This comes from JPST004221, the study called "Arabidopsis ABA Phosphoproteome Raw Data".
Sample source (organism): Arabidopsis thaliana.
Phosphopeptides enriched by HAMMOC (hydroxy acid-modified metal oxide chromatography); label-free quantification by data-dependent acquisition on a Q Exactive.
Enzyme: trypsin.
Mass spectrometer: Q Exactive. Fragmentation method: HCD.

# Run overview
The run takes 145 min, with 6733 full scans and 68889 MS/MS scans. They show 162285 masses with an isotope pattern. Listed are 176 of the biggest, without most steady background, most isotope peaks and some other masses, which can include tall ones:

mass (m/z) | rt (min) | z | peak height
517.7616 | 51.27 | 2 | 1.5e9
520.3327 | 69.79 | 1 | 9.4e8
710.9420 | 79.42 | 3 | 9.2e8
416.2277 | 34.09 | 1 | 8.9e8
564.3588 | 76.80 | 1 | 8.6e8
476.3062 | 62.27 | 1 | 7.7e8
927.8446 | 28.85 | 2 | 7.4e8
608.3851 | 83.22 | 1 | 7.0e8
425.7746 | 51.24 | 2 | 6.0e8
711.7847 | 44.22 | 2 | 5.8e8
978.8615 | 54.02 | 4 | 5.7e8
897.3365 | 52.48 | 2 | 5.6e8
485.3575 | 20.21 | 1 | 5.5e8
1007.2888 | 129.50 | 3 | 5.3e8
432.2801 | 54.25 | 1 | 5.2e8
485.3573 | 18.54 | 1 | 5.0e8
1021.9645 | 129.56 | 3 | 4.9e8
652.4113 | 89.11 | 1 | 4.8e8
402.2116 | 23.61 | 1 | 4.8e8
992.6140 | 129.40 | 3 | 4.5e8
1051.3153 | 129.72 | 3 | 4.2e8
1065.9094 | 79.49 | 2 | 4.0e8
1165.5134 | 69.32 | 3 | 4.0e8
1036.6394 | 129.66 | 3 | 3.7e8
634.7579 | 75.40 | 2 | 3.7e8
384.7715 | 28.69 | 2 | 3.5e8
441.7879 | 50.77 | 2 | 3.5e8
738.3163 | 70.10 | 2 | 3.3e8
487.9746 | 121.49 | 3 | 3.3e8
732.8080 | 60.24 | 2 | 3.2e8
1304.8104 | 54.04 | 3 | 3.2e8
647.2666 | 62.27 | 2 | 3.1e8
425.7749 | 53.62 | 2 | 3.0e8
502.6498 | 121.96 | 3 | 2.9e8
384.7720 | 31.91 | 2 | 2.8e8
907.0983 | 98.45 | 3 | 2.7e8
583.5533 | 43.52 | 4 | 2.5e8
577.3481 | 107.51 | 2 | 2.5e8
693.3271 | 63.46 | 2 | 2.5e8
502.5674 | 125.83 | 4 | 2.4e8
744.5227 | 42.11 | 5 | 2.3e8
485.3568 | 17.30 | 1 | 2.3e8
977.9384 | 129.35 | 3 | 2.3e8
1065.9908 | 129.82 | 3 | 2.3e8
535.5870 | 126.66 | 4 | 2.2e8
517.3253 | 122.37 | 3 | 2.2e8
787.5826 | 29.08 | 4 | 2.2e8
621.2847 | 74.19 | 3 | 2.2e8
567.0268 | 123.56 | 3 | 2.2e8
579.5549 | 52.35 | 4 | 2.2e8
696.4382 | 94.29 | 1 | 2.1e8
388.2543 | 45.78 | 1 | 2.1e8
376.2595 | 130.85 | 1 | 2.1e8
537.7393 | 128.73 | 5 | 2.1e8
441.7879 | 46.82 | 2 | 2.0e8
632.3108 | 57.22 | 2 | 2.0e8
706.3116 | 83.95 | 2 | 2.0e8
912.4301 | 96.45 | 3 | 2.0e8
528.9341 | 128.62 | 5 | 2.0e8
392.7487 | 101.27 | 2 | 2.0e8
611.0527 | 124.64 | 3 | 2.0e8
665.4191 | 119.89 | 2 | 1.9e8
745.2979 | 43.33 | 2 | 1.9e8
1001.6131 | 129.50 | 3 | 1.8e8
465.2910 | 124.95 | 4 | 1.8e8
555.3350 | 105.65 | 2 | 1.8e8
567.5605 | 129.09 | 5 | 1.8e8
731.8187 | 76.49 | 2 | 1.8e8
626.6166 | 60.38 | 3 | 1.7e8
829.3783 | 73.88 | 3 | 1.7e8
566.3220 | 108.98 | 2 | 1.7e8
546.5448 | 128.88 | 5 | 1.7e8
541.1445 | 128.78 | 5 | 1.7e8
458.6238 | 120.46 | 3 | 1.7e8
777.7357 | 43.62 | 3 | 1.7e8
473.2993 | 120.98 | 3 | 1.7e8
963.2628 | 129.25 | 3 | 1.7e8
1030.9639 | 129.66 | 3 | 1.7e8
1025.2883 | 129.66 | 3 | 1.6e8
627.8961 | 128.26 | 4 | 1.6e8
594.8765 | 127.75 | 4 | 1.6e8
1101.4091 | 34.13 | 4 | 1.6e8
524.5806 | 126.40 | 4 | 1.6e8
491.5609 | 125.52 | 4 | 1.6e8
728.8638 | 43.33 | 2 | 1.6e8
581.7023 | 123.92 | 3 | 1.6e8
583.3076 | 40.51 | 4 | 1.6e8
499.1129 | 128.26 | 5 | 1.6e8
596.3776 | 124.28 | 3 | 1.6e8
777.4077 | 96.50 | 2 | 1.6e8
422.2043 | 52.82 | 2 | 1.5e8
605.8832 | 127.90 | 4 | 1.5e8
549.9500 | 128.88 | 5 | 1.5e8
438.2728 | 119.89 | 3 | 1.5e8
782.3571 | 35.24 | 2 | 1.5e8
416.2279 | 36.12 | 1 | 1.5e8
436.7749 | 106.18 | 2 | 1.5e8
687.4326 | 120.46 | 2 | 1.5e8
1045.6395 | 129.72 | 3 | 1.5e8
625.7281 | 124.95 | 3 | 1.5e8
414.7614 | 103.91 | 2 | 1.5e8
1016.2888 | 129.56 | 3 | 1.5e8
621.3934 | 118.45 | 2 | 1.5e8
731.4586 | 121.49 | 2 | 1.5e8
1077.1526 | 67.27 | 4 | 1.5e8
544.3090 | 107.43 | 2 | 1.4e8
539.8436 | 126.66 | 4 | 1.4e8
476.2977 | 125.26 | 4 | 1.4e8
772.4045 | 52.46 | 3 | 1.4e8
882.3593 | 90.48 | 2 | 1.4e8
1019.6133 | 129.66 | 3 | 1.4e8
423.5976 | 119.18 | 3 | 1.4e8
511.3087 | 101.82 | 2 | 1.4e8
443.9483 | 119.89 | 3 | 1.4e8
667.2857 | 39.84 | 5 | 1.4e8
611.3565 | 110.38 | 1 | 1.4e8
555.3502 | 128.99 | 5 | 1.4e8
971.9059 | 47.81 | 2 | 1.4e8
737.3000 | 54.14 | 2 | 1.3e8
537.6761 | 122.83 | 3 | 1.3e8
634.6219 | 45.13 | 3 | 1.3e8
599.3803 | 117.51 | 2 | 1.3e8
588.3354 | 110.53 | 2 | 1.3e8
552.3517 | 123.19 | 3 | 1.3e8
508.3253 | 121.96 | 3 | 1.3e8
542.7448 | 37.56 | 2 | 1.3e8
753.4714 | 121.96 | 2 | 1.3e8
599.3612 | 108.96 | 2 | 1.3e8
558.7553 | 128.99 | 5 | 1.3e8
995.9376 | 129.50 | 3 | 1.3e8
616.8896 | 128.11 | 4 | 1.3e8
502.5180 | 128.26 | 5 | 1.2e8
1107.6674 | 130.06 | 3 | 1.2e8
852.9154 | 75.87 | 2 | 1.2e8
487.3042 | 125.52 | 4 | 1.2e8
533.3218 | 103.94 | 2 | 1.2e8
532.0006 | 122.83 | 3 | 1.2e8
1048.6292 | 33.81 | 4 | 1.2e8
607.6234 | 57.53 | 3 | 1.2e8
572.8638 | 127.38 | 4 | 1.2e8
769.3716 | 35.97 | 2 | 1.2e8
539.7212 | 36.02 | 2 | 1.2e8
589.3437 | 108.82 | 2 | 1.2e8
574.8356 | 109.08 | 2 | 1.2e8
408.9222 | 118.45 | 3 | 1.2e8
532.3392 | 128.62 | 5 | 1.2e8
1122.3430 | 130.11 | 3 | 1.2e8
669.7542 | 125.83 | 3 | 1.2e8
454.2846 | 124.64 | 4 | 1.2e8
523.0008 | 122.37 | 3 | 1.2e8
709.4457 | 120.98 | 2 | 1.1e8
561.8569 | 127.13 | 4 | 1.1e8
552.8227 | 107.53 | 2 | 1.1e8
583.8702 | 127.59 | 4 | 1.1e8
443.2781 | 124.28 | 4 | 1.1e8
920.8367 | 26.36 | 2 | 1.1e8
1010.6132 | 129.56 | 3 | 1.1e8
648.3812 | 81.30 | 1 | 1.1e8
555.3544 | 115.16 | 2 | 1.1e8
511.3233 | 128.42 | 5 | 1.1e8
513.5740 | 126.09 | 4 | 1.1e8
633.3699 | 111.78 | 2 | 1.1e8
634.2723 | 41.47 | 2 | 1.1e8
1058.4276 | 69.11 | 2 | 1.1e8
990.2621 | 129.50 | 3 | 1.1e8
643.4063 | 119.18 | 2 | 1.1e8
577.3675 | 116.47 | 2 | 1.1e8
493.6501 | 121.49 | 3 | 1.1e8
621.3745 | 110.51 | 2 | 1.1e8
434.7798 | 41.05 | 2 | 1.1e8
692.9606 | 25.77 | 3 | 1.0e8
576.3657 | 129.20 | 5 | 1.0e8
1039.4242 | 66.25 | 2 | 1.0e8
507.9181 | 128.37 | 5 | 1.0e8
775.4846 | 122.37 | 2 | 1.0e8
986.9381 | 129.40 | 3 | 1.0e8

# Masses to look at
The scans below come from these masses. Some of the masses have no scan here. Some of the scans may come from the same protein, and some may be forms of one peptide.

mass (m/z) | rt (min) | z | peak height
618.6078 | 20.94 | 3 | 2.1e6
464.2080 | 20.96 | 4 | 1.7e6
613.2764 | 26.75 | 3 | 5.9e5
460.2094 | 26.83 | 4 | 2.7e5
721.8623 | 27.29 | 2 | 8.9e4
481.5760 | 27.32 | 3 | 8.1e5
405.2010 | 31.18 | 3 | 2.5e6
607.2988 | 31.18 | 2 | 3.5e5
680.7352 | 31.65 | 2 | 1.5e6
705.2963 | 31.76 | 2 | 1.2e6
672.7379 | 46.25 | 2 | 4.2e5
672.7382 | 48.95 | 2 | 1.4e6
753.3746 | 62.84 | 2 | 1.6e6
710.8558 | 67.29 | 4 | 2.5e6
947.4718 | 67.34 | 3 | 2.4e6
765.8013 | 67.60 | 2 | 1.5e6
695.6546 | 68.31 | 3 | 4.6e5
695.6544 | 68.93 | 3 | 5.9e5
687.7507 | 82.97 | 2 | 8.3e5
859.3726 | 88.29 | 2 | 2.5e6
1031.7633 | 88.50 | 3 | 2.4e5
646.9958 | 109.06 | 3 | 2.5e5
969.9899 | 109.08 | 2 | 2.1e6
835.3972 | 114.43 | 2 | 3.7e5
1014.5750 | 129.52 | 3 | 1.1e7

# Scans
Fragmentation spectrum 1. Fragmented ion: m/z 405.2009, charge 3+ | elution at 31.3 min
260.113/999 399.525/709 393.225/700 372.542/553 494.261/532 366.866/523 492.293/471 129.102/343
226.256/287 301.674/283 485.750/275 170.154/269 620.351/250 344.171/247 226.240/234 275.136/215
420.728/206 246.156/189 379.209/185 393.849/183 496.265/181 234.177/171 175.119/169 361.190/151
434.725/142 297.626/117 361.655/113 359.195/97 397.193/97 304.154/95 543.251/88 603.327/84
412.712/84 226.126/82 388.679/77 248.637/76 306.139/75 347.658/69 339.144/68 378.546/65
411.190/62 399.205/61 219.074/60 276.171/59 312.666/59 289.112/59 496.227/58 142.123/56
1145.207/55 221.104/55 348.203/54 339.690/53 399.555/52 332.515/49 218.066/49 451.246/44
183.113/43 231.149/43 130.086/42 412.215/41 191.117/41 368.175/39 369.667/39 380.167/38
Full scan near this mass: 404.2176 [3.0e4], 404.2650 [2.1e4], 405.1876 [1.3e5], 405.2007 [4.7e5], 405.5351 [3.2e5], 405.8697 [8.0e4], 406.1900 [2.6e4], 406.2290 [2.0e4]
Sequence: KFT(ph)HQVFAR (confident, 99%)
Labelled peaks: 175.119 y1, 246.156 y2, 393.225 y3, 492.293 y4, 620.351 y5, 379.209 y6(2+), 543.251 y8(2+), 276.171 b2, 297.626 b4(2+), 361.655 b5(2+), 411.190 b6(2+), 603.327 y5-NH3, 420.728 y7-H3PO4(2+), 494.261 y8-H3PO4(2+), 496.265 b4-H3PO4, 248.637 b4-H3PO4(2+), 289.112 b4-NH3(2+), 312.666 b5-H3PO4(2+), 372.542 p-H3PO4(3+), 399.525 p-NH3(3+)

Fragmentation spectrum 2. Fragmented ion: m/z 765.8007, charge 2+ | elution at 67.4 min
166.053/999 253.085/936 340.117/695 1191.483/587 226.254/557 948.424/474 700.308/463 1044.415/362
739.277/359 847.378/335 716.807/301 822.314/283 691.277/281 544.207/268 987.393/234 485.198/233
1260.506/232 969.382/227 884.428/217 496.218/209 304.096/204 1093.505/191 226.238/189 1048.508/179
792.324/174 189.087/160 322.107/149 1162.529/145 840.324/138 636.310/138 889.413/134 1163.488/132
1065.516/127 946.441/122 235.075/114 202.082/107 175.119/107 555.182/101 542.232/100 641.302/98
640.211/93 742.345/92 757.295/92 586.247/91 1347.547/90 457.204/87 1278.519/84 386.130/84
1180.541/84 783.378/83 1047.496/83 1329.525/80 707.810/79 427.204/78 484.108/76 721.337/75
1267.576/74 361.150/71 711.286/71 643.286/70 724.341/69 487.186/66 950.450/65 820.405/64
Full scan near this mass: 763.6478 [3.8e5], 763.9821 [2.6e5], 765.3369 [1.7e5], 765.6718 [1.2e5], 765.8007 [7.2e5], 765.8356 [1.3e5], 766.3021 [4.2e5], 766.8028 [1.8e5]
Sequence: RSNS(ph)DVTFGFSSM(ox) (likely, 65%); alternatively RS(ph)NSDVTFGFSSM(ox) (unlikely, 35%)
Localization is not certain.
Labelled peaks, assuming the first: 166.053 y1, 253.085 y2, 340.117 y3, 487.186 y4, 544.207 y5, 691.277 y6, 792.324 y7, 640.211 b5, 739.277 b6, 840.324 b7, 987.393 b8, 1044.415 b9, 1191.483 b10, 1278.519 b11, 189.087 y2-CH4SO, 235.075 y2-H2O, 322.107 y3-H2O, 427.204 b4-H3PO4, 542.232 b5-H3PO4, 641.302 b6-H3PO4, 742.345 b7-H3PO4, 822.314 b7-H2O, 889.413 b8-H3PO4, 969.382 b8-H2O, 485.198 b8-H2O(2+), 946.441 b9-H3PO4, 1093.505 b10-H3PO4, 1180.541 b11-H3PO4, 1260.506 b11-H2O, 1267.576 b12-H3PO4, 1347.547 b12-H2O, 711.286 a6, 1163.488 a10, 716.807 p-H3PO4(2+), 202.082 int SN, 484.108 int SNS(ph)D

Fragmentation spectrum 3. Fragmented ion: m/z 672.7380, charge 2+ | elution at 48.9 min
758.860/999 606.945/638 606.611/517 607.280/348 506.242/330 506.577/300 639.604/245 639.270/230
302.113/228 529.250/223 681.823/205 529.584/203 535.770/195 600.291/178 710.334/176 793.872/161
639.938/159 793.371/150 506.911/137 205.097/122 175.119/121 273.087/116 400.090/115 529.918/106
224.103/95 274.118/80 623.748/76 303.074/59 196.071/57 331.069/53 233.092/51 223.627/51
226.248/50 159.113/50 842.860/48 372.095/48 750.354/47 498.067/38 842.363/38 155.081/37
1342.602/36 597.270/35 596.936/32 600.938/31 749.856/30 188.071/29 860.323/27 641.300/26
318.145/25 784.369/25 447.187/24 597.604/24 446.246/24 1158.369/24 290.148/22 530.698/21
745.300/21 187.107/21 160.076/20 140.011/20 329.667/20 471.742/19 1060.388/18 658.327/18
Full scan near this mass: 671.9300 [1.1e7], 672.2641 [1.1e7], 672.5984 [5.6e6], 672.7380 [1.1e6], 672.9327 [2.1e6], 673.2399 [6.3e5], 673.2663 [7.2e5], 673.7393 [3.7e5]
Sequence: SVS(ph)MDSC(cam)FM(ox)GK (probable, 90%)
Labelled peaks: 745.300 y6, 860.323 y7, 1158.369 y9, 187.107 b2, 1060.388 y9-H3PO4, 530.698 y9-H3PO4(2+), 159.113 a2, 623.748 p-H3PO4(2+)

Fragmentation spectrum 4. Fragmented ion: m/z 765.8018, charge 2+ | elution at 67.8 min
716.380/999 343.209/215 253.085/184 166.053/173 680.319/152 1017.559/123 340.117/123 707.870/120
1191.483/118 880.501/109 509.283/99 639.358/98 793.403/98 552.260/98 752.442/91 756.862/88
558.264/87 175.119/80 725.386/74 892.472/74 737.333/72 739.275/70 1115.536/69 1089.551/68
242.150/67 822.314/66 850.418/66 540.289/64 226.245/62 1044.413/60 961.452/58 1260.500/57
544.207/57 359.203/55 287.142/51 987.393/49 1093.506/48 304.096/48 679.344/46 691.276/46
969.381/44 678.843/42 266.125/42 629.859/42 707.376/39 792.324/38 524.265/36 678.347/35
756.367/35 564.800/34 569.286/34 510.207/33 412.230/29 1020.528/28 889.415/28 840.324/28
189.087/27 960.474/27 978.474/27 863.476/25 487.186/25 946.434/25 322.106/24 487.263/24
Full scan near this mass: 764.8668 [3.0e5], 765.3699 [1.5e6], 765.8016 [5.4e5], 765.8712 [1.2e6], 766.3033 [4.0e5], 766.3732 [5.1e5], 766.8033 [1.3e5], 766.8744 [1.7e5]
Sequence: RSNS(ph)DVTFGFSSM(ox) (likely, 70%); alternatively RS(ph)NSDVTFGFSSM(ox) (unlikely, 25%)
Localization is not certain.
Labelled peaks, assuming the first: 166.053 y1, 253.085 y2, 340.117 y3, 487.186 y4, 544.207 y5, 691.276 y6, 792.324 y7, 739.275 b6, 840.324 b7, 987.393 b8, 1044.413 b9, 1191.483 b10, 189.087 y2-CH4SO, 322.106 y3-H2O, 822.314 b7-H2O, 889.415 b8-H3PO4, 969.381 b8-H2O, 946.434 b9-H3PO4, 1093.506 b10-H3PO4, 1260.500 b11-H2O

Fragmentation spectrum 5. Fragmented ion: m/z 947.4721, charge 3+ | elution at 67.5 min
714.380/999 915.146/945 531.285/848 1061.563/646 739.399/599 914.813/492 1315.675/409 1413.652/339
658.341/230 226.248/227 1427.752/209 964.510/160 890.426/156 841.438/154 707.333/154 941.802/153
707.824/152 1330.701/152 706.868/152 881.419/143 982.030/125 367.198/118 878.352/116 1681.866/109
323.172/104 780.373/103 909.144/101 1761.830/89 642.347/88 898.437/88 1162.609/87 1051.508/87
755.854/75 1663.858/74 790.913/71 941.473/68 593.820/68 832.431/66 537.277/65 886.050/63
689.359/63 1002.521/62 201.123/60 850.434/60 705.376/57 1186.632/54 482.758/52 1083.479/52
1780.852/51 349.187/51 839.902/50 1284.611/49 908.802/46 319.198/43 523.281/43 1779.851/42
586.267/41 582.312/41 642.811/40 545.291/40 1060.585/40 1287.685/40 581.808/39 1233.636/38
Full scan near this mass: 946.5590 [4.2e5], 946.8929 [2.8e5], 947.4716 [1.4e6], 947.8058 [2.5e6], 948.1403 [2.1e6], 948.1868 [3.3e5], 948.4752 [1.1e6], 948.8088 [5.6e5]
Sequence: S(ph)ASSATHRPPVIEPPATPPQPPPETAK (probable, 90%)
Labelled peaks: 319.198 y3, 545.291 y5, 642.347 y6, 739.399 y7, 964.510 y9, 482.758 y9(2+), 1061.563 y10, 531.285 y10(2+), 1162.609 y11, 581.808 y11(2+), 1330.701 y13, 1427.752 y14, 714.380 y14(2+), 982.030 y19(2+), 878.352 b8, 586.267 b11(2+), 1284.611 b12, 642.811 b12(2+), 1413.652 b13, 707.333 b13(2+), 755.854 b14(2+), 839.902 b16(2+), 1779.851 b17, 890.426 b17(2+), 1051.508 b20(2+), 201.123 y2-NH3, 850.434 y8-NH3, 705.376 y14-H2O(2+), 780.373 b8-H3PO4, 537.277 b11-H3PO4(2+), 1186.632 b12-H3PO4, 593.820 b12-H3PO4(2+), 1315.675 b13-H3PO4, 658.341 b13-H3PO4(2+), 706.868 b14-H3PO4(2+), 790.913 b16-H3PO4(2+), 1681.866 b17-H3PO4, 1761.830 b17-H2O, 841.438 b17-H3PO4(2+), 881.419 b17-H2O(2+), 1002.521 b20-H3PO4(2+), 914.813 p-H3PO4(3+), 941.473 p-H2O(3+), 941.802 p-NH3(3+), 323.172 int PPQ, 367.198 int PPAT, 582.312 y11(2+) iso1, 915.146 p-H3PO4(3+) iso1, 1780.852 b17 iso1

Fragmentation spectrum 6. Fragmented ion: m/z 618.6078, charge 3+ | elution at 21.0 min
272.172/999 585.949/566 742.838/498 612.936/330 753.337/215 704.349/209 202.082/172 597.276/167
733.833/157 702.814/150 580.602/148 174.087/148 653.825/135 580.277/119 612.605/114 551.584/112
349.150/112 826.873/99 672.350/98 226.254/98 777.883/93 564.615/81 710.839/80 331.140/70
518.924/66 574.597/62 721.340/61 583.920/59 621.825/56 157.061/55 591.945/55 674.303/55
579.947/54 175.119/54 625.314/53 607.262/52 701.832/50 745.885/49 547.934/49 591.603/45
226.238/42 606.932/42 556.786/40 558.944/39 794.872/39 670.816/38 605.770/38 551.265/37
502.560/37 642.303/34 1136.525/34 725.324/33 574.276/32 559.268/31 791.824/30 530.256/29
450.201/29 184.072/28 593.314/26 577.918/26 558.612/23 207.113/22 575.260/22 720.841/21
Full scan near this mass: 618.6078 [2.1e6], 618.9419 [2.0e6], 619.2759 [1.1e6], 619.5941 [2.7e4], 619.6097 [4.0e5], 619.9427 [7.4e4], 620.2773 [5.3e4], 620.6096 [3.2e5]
Sequence: NSFTGHGM(ox)GDRPKT(ph)PR (probable, 90%)
Labelled peaks: 175.119 y1, 272.172 y2, 605.770 y10(2+), 674.303 y11(2+), 702.814 y12(2+), 753.337 y13(2+), 502.560 y13(3+), 826.873 y14(2+), 551.584 y14(3+), 202.082 b2, 349.150 b3, 450.201 b4, 791.824 b14(2+), 556.786 y10-H3PO4(2+), 625.314 y11-H3PO4(2+), 642.303 y11-CH4SO(2+), 653.825 y12-H3PO4(2+), 670.816 y12-CH4SO(2+), 704.349 y13-H3PO4(2+), 721.340 y13-CH4SO(2+), 777.883 y14-H3PO4(2+), 794.872 y14-CH4SO(2+), 184.072 b2-H2O, 331.140 b3-H2O, 742.838 b14-H3PO4(2+), 174.087 a2, 585.949 p-H3PO4(3+), 597.276 p-CH4SO(3+), 612.605 p-H2O(3+), 612.936 p-NH3(3+)

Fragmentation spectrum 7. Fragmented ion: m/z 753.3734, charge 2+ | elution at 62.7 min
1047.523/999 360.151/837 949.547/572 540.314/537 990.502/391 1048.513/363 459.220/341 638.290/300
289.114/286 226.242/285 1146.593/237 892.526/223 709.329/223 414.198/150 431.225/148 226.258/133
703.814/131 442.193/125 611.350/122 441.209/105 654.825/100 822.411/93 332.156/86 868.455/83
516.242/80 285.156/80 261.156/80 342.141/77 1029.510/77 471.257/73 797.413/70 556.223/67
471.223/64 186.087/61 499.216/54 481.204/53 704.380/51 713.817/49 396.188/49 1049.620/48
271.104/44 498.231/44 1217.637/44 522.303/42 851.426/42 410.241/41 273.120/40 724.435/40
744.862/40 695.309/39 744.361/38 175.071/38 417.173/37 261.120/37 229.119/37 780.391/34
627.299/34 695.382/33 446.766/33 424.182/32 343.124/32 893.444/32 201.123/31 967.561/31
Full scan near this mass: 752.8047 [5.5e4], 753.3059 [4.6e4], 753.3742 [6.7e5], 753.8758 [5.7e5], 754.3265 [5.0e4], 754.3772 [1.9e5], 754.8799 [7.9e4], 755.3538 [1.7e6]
Sequence: SSNAVGPALAPS(ph)INK (confident, 99%)
Labelled peaks: 261.156 y2, 638.290 y5, 709.329 y6, 822.411 y7, 893.444 y8, 990.502 y9, 1047.523 y10, 1146.593 y11, 1217.637 y12, 175.071 b2, 289.114 b3, 360.151 b4, 459.220 b5, 516.242 b6, 797.413 b9, 868.455 b10, 540.314 y5-H3PO4, 611.350 y6-H3PO4, 724.435 y7-H3PO4, 892.526 y9-H3PO4, 446.766 y9-H3PO4(2+), 949.547 y10-H3PO4, 1029.510 y10-H2O, 271.104 b3-H2O, 342.141 b4-H2O, 343.124 b4-NH3, 441.209 b5-H2O, 442.193 b5-NH3, 498.231 b6-H2O, 499.216 b6-NH3, 780.391 b9-NH3, 851.426 b10-NH3, 261.120 a3, 332.156 a4, 431.225 a5, 704.380 p-H3PO4(2+), 744.361 p-H2O(2+), 744.862 p-NH3(2+), 186.087 int NA, 273.120 int SNA, 285.156 int NAV

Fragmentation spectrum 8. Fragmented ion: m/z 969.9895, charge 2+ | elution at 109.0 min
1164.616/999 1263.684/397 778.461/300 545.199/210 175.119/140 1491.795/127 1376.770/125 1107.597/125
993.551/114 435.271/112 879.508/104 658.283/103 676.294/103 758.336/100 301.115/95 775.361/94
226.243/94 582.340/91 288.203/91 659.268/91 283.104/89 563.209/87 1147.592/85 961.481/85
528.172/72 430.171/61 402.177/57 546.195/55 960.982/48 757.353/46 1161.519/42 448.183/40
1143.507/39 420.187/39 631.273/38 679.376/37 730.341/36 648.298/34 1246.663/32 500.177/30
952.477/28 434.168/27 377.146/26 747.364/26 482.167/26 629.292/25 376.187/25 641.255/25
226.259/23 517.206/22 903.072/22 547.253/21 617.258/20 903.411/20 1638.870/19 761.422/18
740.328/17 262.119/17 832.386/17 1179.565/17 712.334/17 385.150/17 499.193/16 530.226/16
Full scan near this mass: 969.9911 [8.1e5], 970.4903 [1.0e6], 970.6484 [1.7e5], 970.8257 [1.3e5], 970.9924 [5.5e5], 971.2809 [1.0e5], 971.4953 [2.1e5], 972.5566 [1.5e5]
Sequence: EGNFDLVGNNTPVFFIR (confident, 99%)
Labelled peaks: 175.119 y1, 288.203 y2, 435.271 y3, 582.340 y4, 778.461 y6, 879.508 y7, 993.551 y8, 1107.597 y9, 1164.616 y10, 1263.684 y11, 1376.770 y12, 1491.795 y13, 1638.870 y14, 301.115 b3, 448.183 b4, 563.209 b5, 676.294 b6, 775.361 b7, 832.386 b8, 1161.519 b11, 1147.592 y10-NH3, 1246.663 y11-NH3, 283.104 b3-H2O, 430.171 b4-H2O, 545.199 b5-H2O, 658.283 b6-H2O, 659.268 b6-NH3, 757.353 b7-H2O, 758.336 b7-NH3, 1143.507 b11-H2O, 420.187 a4, 648.298 a6, 747.364 a7, 960.982 p-H2O(2+), 961.481 p-NH3(2+), 262.119 int NF, 376.187 int FDL, 377.146 int NFD, 434.168 int GNFD

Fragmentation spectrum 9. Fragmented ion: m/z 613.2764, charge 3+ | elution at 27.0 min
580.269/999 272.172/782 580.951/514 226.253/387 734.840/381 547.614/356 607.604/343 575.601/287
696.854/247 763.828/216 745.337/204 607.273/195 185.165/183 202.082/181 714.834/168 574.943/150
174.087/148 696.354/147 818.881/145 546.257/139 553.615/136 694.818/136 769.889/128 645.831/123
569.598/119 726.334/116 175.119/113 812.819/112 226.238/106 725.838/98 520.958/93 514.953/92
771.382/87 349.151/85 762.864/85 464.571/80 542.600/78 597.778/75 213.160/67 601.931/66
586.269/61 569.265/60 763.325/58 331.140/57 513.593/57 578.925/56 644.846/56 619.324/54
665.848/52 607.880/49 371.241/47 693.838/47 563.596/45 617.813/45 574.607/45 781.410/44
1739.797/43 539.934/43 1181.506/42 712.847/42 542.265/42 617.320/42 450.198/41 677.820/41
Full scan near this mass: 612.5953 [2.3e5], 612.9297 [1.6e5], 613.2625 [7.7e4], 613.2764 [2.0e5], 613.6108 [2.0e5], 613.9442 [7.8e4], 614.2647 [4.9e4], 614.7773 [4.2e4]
Against scan 6, this peptide measures about 15.99 Da lighter. Shared peaks include that scan's b2, b3, b4, y1 and y2. Shifted by that mass, divided by the ion's charge: that scan's y10(2+) to 597.778, y12(2+) to 694.818, y13(2+) to 745.337, y14(2+) to 818.881.
Sequence: NSFTGHGMGDRPKT(ph)PR (confident, 99%)
Labelled peaks: 175.119 y1, 272.172 y2, 569.265 y9(2+), 597.778 y10(2+), 694.818 y12(2+), 745.337 y13(2+), 818.881 y14(2+), 202.082 b2, 349.151 b3, 450.198 b4, 617.320 y11-H3PO4(2+), 645.831 y12-H3PO4(2+), 696.354 y13-H3PO4(2+), 769.889 y14-H3PO4(2+), 331.140 b3-H2O, 734.840 b14-H3PO4(2+), 174.087 a2, 607.273 p-H2O(3+), 607.604 p-NH3(3+), 696.854 y13-H3PO4(2+) iso1

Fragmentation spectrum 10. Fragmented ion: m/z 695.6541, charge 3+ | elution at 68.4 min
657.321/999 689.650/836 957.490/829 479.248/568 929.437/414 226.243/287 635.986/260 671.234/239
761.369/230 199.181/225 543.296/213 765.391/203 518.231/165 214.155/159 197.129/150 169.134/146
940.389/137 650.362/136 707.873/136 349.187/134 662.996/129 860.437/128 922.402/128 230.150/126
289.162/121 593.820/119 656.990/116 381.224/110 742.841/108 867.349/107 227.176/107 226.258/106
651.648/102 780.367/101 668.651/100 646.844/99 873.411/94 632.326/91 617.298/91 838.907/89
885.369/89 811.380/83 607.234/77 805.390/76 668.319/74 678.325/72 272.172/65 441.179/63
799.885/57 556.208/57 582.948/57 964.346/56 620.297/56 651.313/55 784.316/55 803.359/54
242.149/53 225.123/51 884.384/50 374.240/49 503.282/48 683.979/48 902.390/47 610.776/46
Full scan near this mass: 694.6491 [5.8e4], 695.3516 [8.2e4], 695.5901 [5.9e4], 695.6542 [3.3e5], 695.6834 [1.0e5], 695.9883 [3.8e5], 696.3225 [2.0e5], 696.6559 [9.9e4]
Sequence: QLS(ph)M(ox)DDLTKPVEEENIK (confident, 99%)
Labelled peaks: 374.240 y3, 503.282 y4, 632.326 y5, 761.369 y6, 860.437 y7, 957.490 y8, 479.248 y8(2+), 543.296 y9(2+), 593.820 y10(2+), 650.362 y11(2+), 707.873 y12(2+), 765.391 y13(2+), 838.907 y14(2+), 922.402 y15(2+), 242.149 b2, 873.411 y15-H3PO4(2+), 225.123 b2-NH3, 902.390 b8-H3PO4, 678.325 b12-H3PO4(2+), 214.155 a2, 662.996 p-H3PO4(3+), 689.650 p-H2O(3+), 169.134 int PV-CO, 197.129 int PV, 230.150 int TK
Another precursor seems to contribute: ILPRPPDNQLC(cam)YVGGDNR (3+, m/z 695.35): 227.176 b2, 289.162 y2, 518.231 y5, 617.298 y6, 780.367 y7, 940.389 y8

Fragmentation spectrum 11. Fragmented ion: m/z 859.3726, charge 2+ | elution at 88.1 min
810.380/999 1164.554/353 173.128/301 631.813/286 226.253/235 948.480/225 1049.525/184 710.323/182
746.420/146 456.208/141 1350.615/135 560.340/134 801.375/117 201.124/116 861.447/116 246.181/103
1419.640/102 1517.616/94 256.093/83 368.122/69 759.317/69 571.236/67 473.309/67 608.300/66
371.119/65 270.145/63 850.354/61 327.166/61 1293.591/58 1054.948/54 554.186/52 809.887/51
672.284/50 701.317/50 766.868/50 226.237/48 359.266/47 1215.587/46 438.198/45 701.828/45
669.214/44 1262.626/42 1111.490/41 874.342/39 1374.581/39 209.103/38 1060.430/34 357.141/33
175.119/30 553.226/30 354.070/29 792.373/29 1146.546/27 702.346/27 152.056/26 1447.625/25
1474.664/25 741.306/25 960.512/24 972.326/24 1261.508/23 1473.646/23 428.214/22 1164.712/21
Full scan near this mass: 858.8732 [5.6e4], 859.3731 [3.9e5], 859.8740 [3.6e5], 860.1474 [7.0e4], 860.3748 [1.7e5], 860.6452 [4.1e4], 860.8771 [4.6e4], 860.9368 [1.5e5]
Sequence: SIS(ph)GEDTSDWSNLVK (confident, 99%)
Labelled peaks: 246.181 y2, 359.266 y3, 473.309 y4, 560.340 y5, 746.420 y6, 861.447 y7, 948.480 y8, 1049.525 y9, 1164.554 y10, 1293.591 y11, 1350.615 y12, 1517.616 y13, 759.317 y13(2+), 201.124 b2, 368.122 b3, 554.186 b5, 669.214 b6, 972.326 b9, 1146.546 y10-H2O, 1419.640 y13-H3PO4, 710.323 y13-H3PO4(2+), 766.868 y14-H3PO4(2+), 270.145 b3-H3PO4, 327.166 b4-H3PO4, 456.208 b5-H3PO4, 571.236 b6-H3PO4, 672.284 b7-H3PO4, 874.342 b9-H3PO4, 1060.430 b10-H3PO4, 1261.508 b12-H3PO4, 1374.581 b13-H3PO4, 1473.646 b14-H3PO4, 173.128 a2, 810.380 p-H3PO4(2+), 354.070 int S(ph)GE

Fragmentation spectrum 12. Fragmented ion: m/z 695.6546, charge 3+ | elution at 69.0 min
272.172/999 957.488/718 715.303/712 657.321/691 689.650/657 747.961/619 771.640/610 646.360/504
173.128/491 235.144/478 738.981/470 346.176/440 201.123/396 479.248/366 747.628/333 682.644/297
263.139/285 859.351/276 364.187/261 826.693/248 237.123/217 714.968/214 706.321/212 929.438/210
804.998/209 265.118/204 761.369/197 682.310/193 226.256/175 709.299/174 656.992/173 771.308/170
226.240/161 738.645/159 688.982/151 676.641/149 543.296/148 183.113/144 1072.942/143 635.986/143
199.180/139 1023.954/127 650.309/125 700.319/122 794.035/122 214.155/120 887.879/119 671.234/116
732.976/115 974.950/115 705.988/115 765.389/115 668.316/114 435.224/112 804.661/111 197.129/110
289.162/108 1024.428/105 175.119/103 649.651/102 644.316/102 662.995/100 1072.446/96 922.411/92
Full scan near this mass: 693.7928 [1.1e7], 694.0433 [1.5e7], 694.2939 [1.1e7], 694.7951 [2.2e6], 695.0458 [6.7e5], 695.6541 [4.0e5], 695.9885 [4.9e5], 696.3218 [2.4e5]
Same precursor as scan 10. Shared peaks include scan 10's y6, y8, y8(2+), y9(2+), y13(2+) and y15(2+).
Sequence: QLS(ph)M(ox)DDLTKPVEEENIK (probable, 90%)
Labelled peaks: 761.369 y6, 957.488 y8, 479.248 y8(2+), 543.296 y9(2+), 765.389 y13(2+), 922.411 y15(2+), 214.155 a2, 662.995 p-H3PO4(3+), 689.650 p-H2O(3+)

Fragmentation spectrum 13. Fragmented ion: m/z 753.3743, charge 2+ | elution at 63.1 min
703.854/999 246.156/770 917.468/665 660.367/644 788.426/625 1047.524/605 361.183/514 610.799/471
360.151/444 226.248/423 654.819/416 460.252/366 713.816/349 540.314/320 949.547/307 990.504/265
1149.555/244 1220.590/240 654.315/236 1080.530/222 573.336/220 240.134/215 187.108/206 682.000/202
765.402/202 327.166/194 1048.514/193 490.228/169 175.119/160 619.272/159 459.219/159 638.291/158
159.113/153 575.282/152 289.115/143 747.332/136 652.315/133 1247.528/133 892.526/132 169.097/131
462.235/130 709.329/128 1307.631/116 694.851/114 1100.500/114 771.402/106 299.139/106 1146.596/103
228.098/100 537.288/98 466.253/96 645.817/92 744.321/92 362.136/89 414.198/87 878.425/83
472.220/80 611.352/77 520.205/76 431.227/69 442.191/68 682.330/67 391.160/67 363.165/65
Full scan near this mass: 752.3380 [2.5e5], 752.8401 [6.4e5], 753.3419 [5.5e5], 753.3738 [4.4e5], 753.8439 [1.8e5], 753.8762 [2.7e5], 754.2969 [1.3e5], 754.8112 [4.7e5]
The same precursor as scan 7 and at about the same time. Recurring here: that scan's b3, b4, b5, y5, y6, y9, y10 and y11.
Sequence: SSNAVGPALAPS(ph)INK (probable, 90%)
Labelled peaks: 638.291 y5, 709.329 y6, 990.504 y9, 1047.524 y10, 1146.596 y11, 289.115 b3, 360.151 b4, 459.219 b5, 540.314 y5-H3PO4, 611.352 y6-H3PO4, 892.526 y9-H3PO4, 949.547 y10-H3PO4, 442.191 b5-NH3, 431.227 a5

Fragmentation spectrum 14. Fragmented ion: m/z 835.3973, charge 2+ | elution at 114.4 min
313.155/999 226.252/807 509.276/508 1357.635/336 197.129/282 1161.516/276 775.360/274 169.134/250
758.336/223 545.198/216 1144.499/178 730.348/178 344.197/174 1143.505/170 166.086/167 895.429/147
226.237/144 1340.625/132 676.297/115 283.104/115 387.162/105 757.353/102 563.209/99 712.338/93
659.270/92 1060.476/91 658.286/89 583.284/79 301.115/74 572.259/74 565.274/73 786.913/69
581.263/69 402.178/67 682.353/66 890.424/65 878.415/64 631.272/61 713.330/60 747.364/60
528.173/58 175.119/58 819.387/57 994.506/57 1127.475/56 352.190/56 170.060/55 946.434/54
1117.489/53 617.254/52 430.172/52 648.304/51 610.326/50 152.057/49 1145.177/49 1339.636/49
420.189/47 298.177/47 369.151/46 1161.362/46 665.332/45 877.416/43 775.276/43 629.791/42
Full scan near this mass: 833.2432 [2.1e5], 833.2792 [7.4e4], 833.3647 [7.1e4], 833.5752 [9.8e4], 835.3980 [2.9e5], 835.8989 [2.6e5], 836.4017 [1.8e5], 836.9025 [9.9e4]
Against scan 8, this peptide measures about 269.18 Da lighter. Shared peaks include scan 8's b3, b5, b6, b7 and b11. Shifted by that mass: scan 8's y3 to 166.086 (y1 here), y4 to 313.155 (y2 here), y6 to 509.276 (y4 here), y7 to 610.326 (y5 here), y10 to 895.429 (y8 here).
Sequence: EGNFDLVGNNTPVFF (confident, 99%)
Labelled peaks: 166.086 y1, 313.155 y2, 509.276 y4, 610.326 y5, 895.429 y8, 994.506 y9, 301.115 b3, 563.209 b5, 676.297 b6, 775.360 b7, 946.434 b9, 1060.476 b10, 1161.516 b11, 1357.635 b13, 877.416 y8-H2O, 878.415 y8-NH3, 283.104 b3-H2O, 430.172 b4-H2O, 545.198 b5-H2O, 658.286 b6-H2O, 659.270 b6-NH3, 757.353 b7-H2O, 758.336 b7-NH3, 1143.505 b11-H2O, 1144.499 b11-NH3, 1339.636 b13-H2O, 1340.625 b13-NH3, 648.304 a6, 747.364 a7, 169.134 int PV-CO, 197.129 int PV, 298.177 int TPV, 344.197 int PVF, 387.162 int GNNT

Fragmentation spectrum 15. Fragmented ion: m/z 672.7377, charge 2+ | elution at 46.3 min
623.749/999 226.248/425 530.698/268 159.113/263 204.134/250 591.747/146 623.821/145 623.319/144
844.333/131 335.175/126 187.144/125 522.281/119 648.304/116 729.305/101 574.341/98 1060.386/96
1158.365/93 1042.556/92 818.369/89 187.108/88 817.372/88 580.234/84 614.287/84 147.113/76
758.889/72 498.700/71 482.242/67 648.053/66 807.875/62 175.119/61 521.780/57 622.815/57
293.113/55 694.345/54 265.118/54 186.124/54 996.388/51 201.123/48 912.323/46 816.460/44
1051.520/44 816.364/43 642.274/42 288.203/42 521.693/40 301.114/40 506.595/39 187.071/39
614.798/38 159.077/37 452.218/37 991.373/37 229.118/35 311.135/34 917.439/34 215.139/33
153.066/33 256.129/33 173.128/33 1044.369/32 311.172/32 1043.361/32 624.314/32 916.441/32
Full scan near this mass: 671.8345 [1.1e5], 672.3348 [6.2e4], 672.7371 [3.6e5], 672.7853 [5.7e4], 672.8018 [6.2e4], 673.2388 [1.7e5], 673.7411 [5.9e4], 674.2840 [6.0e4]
Sequence: SVS(ph)M(ox)DSC(cam)FMGK (confident, 99%)
Labelled peaks: 147.113 y1, 204.134 y2, 335.175 y3, 482.242 y4, 642.274 y5, 729.305 y6, 844.333 y7, 991.373 y8, 1158.365 y9, 187.108 b2, 186.124 y2-H2O, 1060.386 y9-H3PO4, 530.698 y9-H3PO4(2+), 580.234 y10-H3PO4(2+), 256.129 b3-H3PO4, 912.323 b8-H3PO4, 1043.361 b9-H3PO4, 159.113 a2, 623.749 p-H3PO4(2+), 1044.369 b9-H3PO4 iso1

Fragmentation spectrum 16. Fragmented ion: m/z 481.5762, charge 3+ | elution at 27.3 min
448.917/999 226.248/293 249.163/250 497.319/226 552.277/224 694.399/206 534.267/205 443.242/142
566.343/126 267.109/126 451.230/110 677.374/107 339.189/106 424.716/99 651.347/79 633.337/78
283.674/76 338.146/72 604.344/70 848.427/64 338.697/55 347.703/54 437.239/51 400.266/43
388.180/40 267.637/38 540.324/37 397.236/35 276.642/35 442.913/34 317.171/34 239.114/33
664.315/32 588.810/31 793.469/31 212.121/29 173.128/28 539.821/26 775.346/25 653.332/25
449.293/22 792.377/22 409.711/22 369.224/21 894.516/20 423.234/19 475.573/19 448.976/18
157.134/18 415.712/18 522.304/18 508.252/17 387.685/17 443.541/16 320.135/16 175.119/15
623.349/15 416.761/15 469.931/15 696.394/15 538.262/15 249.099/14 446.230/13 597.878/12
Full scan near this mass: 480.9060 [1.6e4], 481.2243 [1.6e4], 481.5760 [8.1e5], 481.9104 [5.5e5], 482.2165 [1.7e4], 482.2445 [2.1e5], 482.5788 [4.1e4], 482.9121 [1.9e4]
Sequence: HEAITVQS(ph)PPRK (confident, 99%)
Labelled peaks: 400.266 y3, 497.319 y4, 249.163 y4(2+), 664.315 y5, 792.377 y6, 446.230 y7(2+), 588.810 y10(2+), 653.332 y11(2+), 267.109 b2, 338.146 b3, 451.230 b4, 552.277 b5, 276.642 b5(2+), 651.347 b6, 566.343 y5-H3PO4, 283.674 y5-H3PO4(2+), 694.399 y6-H3PO4, 775.346 y6-NH3, 347.703 y6-H3PO4(2+), 387.685 y6-H2O(2+), 388.180 y6-NH3(2+), 793.469 y7-H3PO4, 397.236 y7-H3PO4(2+), 894.516 y8-H3PO4, 539.821 y10-H3PO4(2+), 604.344 y11-H3PO4(2+), 249.099 b2-H2O, 320.135 b3-H2O, 534.267 b5-H2O, 267.637 b5-H2O(2+), 633.337 b6-H2O, 317.171 b6-H2O(2+), 848.427 b8-H3PO4, 424.716 b8-H3PO4(2+), 239.114 a2, 423.234 a4, 623.349 a6, 448.917 p-H3PO4(3+), 475.573 p-H2O(3+)

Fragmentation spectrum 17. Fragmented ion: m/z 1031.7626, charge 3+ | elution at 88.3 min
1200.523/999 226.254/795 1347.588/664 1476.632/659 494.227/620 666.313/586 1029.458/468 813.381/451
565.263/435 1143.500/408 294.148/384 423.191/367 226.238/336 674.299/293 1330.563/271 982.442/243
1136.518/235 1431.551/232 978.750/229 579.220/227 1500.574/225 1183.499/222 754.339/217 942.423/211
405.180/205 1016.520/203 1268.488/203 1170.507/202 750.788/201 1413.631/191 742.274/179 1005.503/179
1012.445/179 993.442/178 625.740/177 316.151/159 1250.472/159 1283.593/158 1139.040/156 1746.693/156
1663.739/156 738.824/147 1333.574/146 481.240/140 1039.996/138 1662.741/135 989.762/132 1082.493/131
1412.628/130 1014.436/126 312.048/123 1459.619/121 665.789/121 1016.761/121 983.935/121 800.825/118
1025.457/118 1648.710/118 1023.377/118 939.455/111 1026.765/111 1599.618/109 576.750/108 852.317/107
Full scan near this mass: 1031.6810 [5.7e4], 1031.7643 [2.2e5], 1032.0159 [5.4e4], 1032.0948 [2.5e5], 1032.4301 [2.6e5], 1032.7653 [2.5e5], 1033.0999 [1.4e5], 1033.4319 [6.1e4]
Sequence: VS(ph)PTNSGEGNSSAYSVEFGNSEFTAAEM(ox)K (probable, 85%); alternatively VSPT(ph)NSGEGNSSAYSVEFGNSEFTAAEM(ox)K (unlikely, 10%)
Localization is not certain.
Labelled peaks, assuming the first: 294.148 y2, 423.191 y3, 494.227 y4, 565.263 y5, 666.313 y6, 813.381 y7, 942.423 y8, 1029.458 y9, 1143.500 y10, 1200.523 y11, 1347.588 y12, 674.299 y12(2+), 1476.632 y13, 738.824 y13(2+), 1662.741 y15, 579.220 b5, 852.317 b8, 1023.377 b10, 1268.488 b13, 1431.551 b14, 1746.693 b17, 405.180 y3-H2O, 1136.518 y11-CH4SO, 1183.499 y11-NH3, 1283.593 y12-CH4SO, 1330.563 y12-NH3, 665.789 y12-NH3(2+), 1412.628 y13-CH4SO, 1459.619 y13-NH3, 983.935 y18-NH3(2+), 481.240 b5-H3PO4, 754.339 b8-H3PO4, 1012.445 b11-H3PO4, 1170.507 b13-H3PO4, 1250.472 b13-H2O, 1333.574 b14-H3PO4, 1500.574 b15-H2O, 1599.618 b16-H2O, 1648.710 b17-H3PO4, 316.151 int SVE, 1413.631 y13-CH4SO iso1, 1663.739 y15 iso1

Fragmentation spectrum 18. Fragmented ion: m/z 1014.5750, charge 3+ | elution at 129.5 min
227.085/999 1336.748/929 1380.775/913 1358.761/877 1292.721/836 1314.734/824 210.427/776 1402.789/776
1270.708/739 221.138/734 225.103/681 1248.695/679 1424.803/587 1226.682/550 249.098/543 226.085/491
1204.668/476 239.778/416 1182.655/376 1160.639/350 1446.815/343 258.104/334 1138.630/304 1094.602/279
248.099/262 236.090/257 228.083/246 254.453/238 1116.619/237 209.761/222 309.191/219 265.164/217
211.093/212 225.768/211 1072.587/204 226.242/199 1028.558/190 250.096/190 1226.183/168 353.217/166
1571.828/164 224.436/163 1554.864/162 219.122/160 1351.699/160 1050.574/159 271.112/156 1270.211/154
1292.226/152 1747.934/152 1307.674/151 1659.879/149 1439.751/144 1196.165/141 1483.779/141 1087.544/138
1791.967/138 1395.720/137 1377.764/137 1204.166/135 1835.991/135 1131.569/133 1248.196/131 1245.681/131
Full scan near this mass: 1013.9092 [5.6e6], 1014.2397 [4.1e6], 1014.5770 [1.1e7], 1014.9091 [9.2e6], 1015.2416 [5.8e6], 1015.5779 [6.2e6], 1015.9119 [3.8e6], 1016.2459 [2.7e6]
Sequence: not identified

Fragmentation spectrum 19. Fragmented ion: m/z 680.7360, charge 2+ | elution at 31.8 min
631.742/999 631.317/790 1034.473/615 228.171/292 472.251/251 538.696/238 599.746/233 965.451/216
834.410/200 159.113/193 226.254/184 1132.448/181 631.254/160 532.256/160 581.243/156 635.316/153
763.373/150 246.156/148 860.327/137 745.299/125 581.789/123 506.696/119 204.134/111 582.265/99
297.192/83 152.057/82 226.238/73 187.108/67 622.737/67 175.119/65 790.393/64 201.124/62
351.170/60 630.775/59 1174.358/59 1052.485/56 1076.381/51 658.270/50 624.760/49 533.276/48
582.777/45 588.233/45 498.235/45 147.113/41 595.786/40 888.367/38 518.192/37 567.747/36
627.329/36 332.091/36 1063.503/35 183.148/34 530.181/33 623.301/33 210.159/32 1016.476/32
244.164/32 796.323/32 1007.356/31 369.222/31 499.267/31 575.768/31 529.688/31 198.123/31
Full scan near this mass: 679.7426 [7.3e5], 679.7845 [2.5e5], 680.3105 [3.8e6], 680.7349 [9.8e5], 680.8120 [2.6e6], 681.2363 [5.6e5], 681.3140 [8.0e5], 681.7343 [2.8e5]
Against scan 3, this peptide measures about 16.00 Da heavier. The peaks in common include that scan's b2, y6 and y7. Shifted by that mass: that scan's y9 to 1174.358.
Sequence: SVS(ph)M(ox)DSC(cam)FM(ox)GK (confident, 99%)
Labelled peaks: 147.113 y1, 204.134 y2, 351.170 y3, 498.235 y4, 658.270 y5, 745.299 y6, 860.327 y7, 1007.356 y8, 1174.358 y9, 187.108 b2, 796.323 y7-CH4SO, 1076.381 y9-H3PO4, 538.696 y9-H3PO4(2+), 588.233 y10-H3PO4(2+), 518.192 b5-H3PO4, 159.113 a2, 631.742 p-H3PO4(2+)

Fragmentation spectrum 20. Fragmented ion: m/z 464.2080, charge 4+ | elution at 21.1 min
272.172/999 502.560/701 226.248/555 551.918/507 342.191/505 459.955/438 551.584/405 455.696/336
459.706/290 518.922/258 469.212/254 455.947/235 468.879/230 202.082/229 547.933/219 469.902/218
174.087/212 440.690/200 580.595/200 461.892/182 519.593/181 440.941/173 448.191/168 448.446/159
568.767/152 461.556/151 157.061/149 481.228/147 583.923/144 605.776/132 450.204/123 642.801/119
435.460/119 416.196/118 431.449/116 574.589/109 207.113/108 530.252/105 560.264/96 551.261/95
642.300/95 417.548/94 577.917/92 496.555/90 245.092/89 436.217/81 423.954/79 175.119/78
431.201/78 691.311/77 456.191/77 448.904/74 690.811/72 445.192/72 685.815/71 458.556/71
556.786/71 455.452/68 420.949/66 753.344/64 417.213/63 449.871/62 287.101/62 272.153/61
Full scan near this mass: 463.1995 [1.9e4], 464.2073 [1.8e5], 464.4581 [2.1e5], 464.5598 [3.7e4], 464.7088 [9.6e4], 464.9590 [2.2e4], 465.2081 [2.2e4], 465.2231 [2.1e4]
Same neutral mass as scan 6, at another charge and at about the same time. Shared peaks include scan 6's b2, b4, y1, y2, y10(2+), y13(2+), y13(3+) and y14(3+).
Sequence: NSFTGHGM(ox)GDRPKT(ph)PR (confident, 98%)
Labelled peaks: 175.119 y1, 272.172 y2, 605.776 y10(2+), 449.871 y11(3+), 468.879 y12(3+), 753.344 y13(2+), 502.560 y13(3+), 551.584 y14(3+), 580.595 y15(3+), 202.082 b2, 450.204 b4, 556.786 y10-H3PO4(2+), 174.087 a2, 459.706 p-H2O(4+), 459.955 p-NH3(4+), 469.212 y12(3+) iso1, 551.918 y14(3+) iso1

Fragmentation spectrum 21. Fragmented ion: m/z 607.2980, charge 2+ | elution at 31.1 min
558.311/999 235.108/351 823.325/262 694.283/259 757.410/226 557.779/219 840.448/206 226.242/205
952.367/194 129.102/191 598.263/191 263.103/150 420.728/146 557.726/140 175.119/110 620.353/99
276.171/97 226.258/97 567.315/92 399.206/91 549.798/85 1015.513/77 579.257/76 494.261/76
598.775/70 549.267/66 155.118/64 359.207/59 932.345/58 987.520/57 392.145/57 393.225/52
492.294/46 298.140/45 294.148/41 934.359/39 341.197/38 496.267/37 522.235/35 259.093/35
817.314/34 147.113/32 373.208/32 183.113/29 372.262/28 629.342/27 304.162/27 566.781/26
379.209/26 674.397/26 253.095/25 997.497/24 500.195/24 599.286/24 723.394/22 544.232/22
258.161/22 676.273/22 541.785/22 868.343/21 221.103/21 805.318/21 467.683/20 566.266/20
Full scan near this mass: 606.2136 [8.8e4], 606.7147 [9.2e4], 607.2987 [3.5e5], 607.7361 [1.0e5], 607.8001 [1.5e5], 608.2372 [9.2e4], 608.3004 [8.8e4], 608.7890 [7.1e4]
The same neutral mass as scan 1, at another charge and at about the same time. The peaks in common include that scan's b2, y1, y3, y4, y5 and y6(2+).
Sequence: KFT(ph)HQVFAR (confident, 99%)
Labelled peaks: 175.119 y1, 393.225 y3, 492.294 y4, 620.353 y5, 757.410 y6, 379.209 y6(2+), 276.171 b2, 840.448 y7-H3PO4, 420.728 y7-H3PO4(2+), 987.520 y8-H3PO4, 494.261 y8-H3PO4(2+), 258.161 b2-H2O, 359.207 b3-H3PO4, 496.267 b4-H3PO4, 723.394 b6-H3PO4, 558.311 p-H3PO4(2+)

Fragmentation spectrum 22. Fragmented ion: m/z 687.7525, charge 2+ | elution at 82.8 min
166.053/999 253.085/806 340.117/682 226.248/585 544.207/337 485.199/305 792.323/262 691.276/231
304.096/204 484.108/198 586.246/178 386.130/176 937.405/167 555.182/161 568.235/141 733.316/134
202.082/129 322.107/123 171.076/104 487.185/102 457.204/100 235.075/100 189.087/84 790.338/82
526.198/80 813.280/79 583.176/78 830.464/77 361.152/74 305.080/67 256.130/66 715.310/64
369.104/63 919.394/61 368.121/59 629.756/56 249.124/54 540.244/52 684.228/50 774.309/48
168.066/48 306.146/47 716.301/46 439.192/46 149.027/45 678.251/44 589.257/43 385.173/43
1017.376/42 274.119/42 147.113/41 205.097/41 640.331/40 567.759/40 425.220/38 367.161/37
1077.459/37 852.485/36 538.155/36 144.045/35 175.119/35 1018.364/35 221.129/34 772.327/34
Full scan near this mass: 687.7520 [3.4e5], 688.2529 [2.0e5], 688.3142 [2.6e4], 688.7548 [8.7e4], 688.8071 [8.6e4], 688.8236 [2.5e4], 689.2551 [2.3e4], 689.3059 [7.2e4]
Sequence: SNS(ph)DVTFGFSSM(ox) (confident, 98%)
Labelled peaks: 166.053 y1, 253.085 y2, 340.117 y3, 487.185 y4, 544.207 y5, 691.276 y6, 792.323 y7, 202.082 b2, 484.108 b4, 583.176 b5, 684.228 b6, 189.087 y2-CH4SO, 235.075 y2-H2O, 322.107 y3-H2O, 526.198 y5-H2O, 774.309 y7-H2O, 386.130 b4-H3PO4, 485.199 b5-H3PO4, 586.246 b6-H3PO4, 733.316 b7-H3PO4, 813.280 b7-H2O, 790.338 b8-H3PO4, 937.405 b9-H3PO4, 1017.376 b9-H2O, 1018.364 b9-NH3, 555.182 a5, 205.097 int FG, 221.129 int TF-CO, 249.124 int TF, 306.146 int TFG

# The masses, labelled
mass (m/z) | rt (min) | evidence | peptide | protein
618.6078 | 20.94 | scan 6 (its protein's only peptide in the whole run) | NSFTGHGM(ox)GDRPKT(ph)PR | YUP8H12R.13 (rests on one peptide)
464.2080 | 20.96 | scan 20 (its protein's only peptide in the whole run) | NSFTGHGM(ox)GDRPKT(ph)PR | YUP8H12R.13 (rests on one peptide)
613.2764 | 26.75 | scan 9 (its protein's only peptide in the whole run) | NSFTGHGMGDRPKT(ph)PR | YUP8H12R.13 (rests on one peptide)
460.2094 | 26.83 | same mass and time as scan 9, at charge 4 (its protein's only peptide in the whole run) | NSFTGHGMGDRPKT(ph)PR | YUP8H12R.13 (rests on one peptide)
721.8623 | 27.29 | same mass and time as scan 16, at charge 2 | HEAITVQS(ph)PPRK | CDKD-3
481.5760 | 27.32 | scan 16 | HEAITVQS(ph)PPRK | CDKD-3
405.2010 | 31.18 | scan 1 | KFT(ph)HQVFAR | CDKD-3 (or a close relative)
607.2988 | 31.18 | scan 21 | KFT(ph)HQVFAR | CDKD-3 (or a close relative)
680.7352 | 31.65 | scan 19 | SVS(ph)M(ox)DSC(cam)FM(ox)GK | BZIP30
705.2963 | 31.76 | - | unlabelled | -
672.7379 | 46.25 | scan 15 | SVS(ph)M(ox)DSC(cam)FMGK | BZIP30
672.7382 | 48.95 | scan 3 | SVS(ph)MDSC(cam)FM(ox)GK | BZIP30
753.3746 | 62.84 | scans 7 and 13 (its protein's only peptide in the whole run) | SSNAVGPALAPS(ph)INK | ALE2 (rests on one peptide)
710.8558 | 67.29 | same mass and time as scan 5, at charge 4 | S(ph)ASSATHRPPVIEPPATPPQPPPETAK | -
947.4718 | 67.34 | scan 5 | S(ph)ASSATHRPPVIEPPATPPQPPPETAK | -
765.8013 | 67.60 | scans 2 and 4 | RSNS(ph)DVTFGFSSM(ox) (site uncertain) | BZIP30
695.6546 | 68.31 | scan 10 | QLS(ph)M(ox)DDLTKPVEEENIK | NSF
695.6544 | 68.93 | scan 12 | QLS(ph)M(ox)DDLTKPVEEENIK | NSF
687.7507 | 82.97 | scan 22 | SNS(ph)DVTFGFSSM(ox) | BZIP30
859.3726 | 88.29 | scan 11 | SIS(ph)GEDTSDWSNLVK | BZIP30
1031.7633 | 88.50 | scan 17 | VS(ph)PTNSGEGNSSAYSVEFGNSEFTAAEM(ox)K (site uncertain) | BZIP30
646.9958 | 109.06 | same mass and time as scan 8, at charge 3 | EGNFDLVGNNTPVFFIR | CAT3
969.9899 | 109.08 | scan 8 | EGNFDLVGNNTPVFFIR | CAT3
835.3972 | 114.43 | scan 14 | EGNFDLVGNNTPVFF | CAT3
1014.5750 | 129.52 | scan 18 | unlabelled | -

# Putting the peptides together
- Scans 1, 16 and 21: 2 peptides of Cyclin-dependent kinase D-3 (CDKD-3, Q9LMT0). These scans cover residues 165-173 and 320-331 of its 391 residues. 1 of the peptides could also come from a close relative.
- Scans 2, 3, 4, 11, 15, 17, 19 and 22: 5 peptides of bZIP transcription factor 30 (BZIP30, Q9SIG8). These scans cover residues 146-158, 174-188, 298-308 and 327-355 of its 519 residues.
- Scans 8 and 14: 2 peptides of Catalase-3 (CAT3, Q42547). These scans cover residues 130-146 of its 492 residues.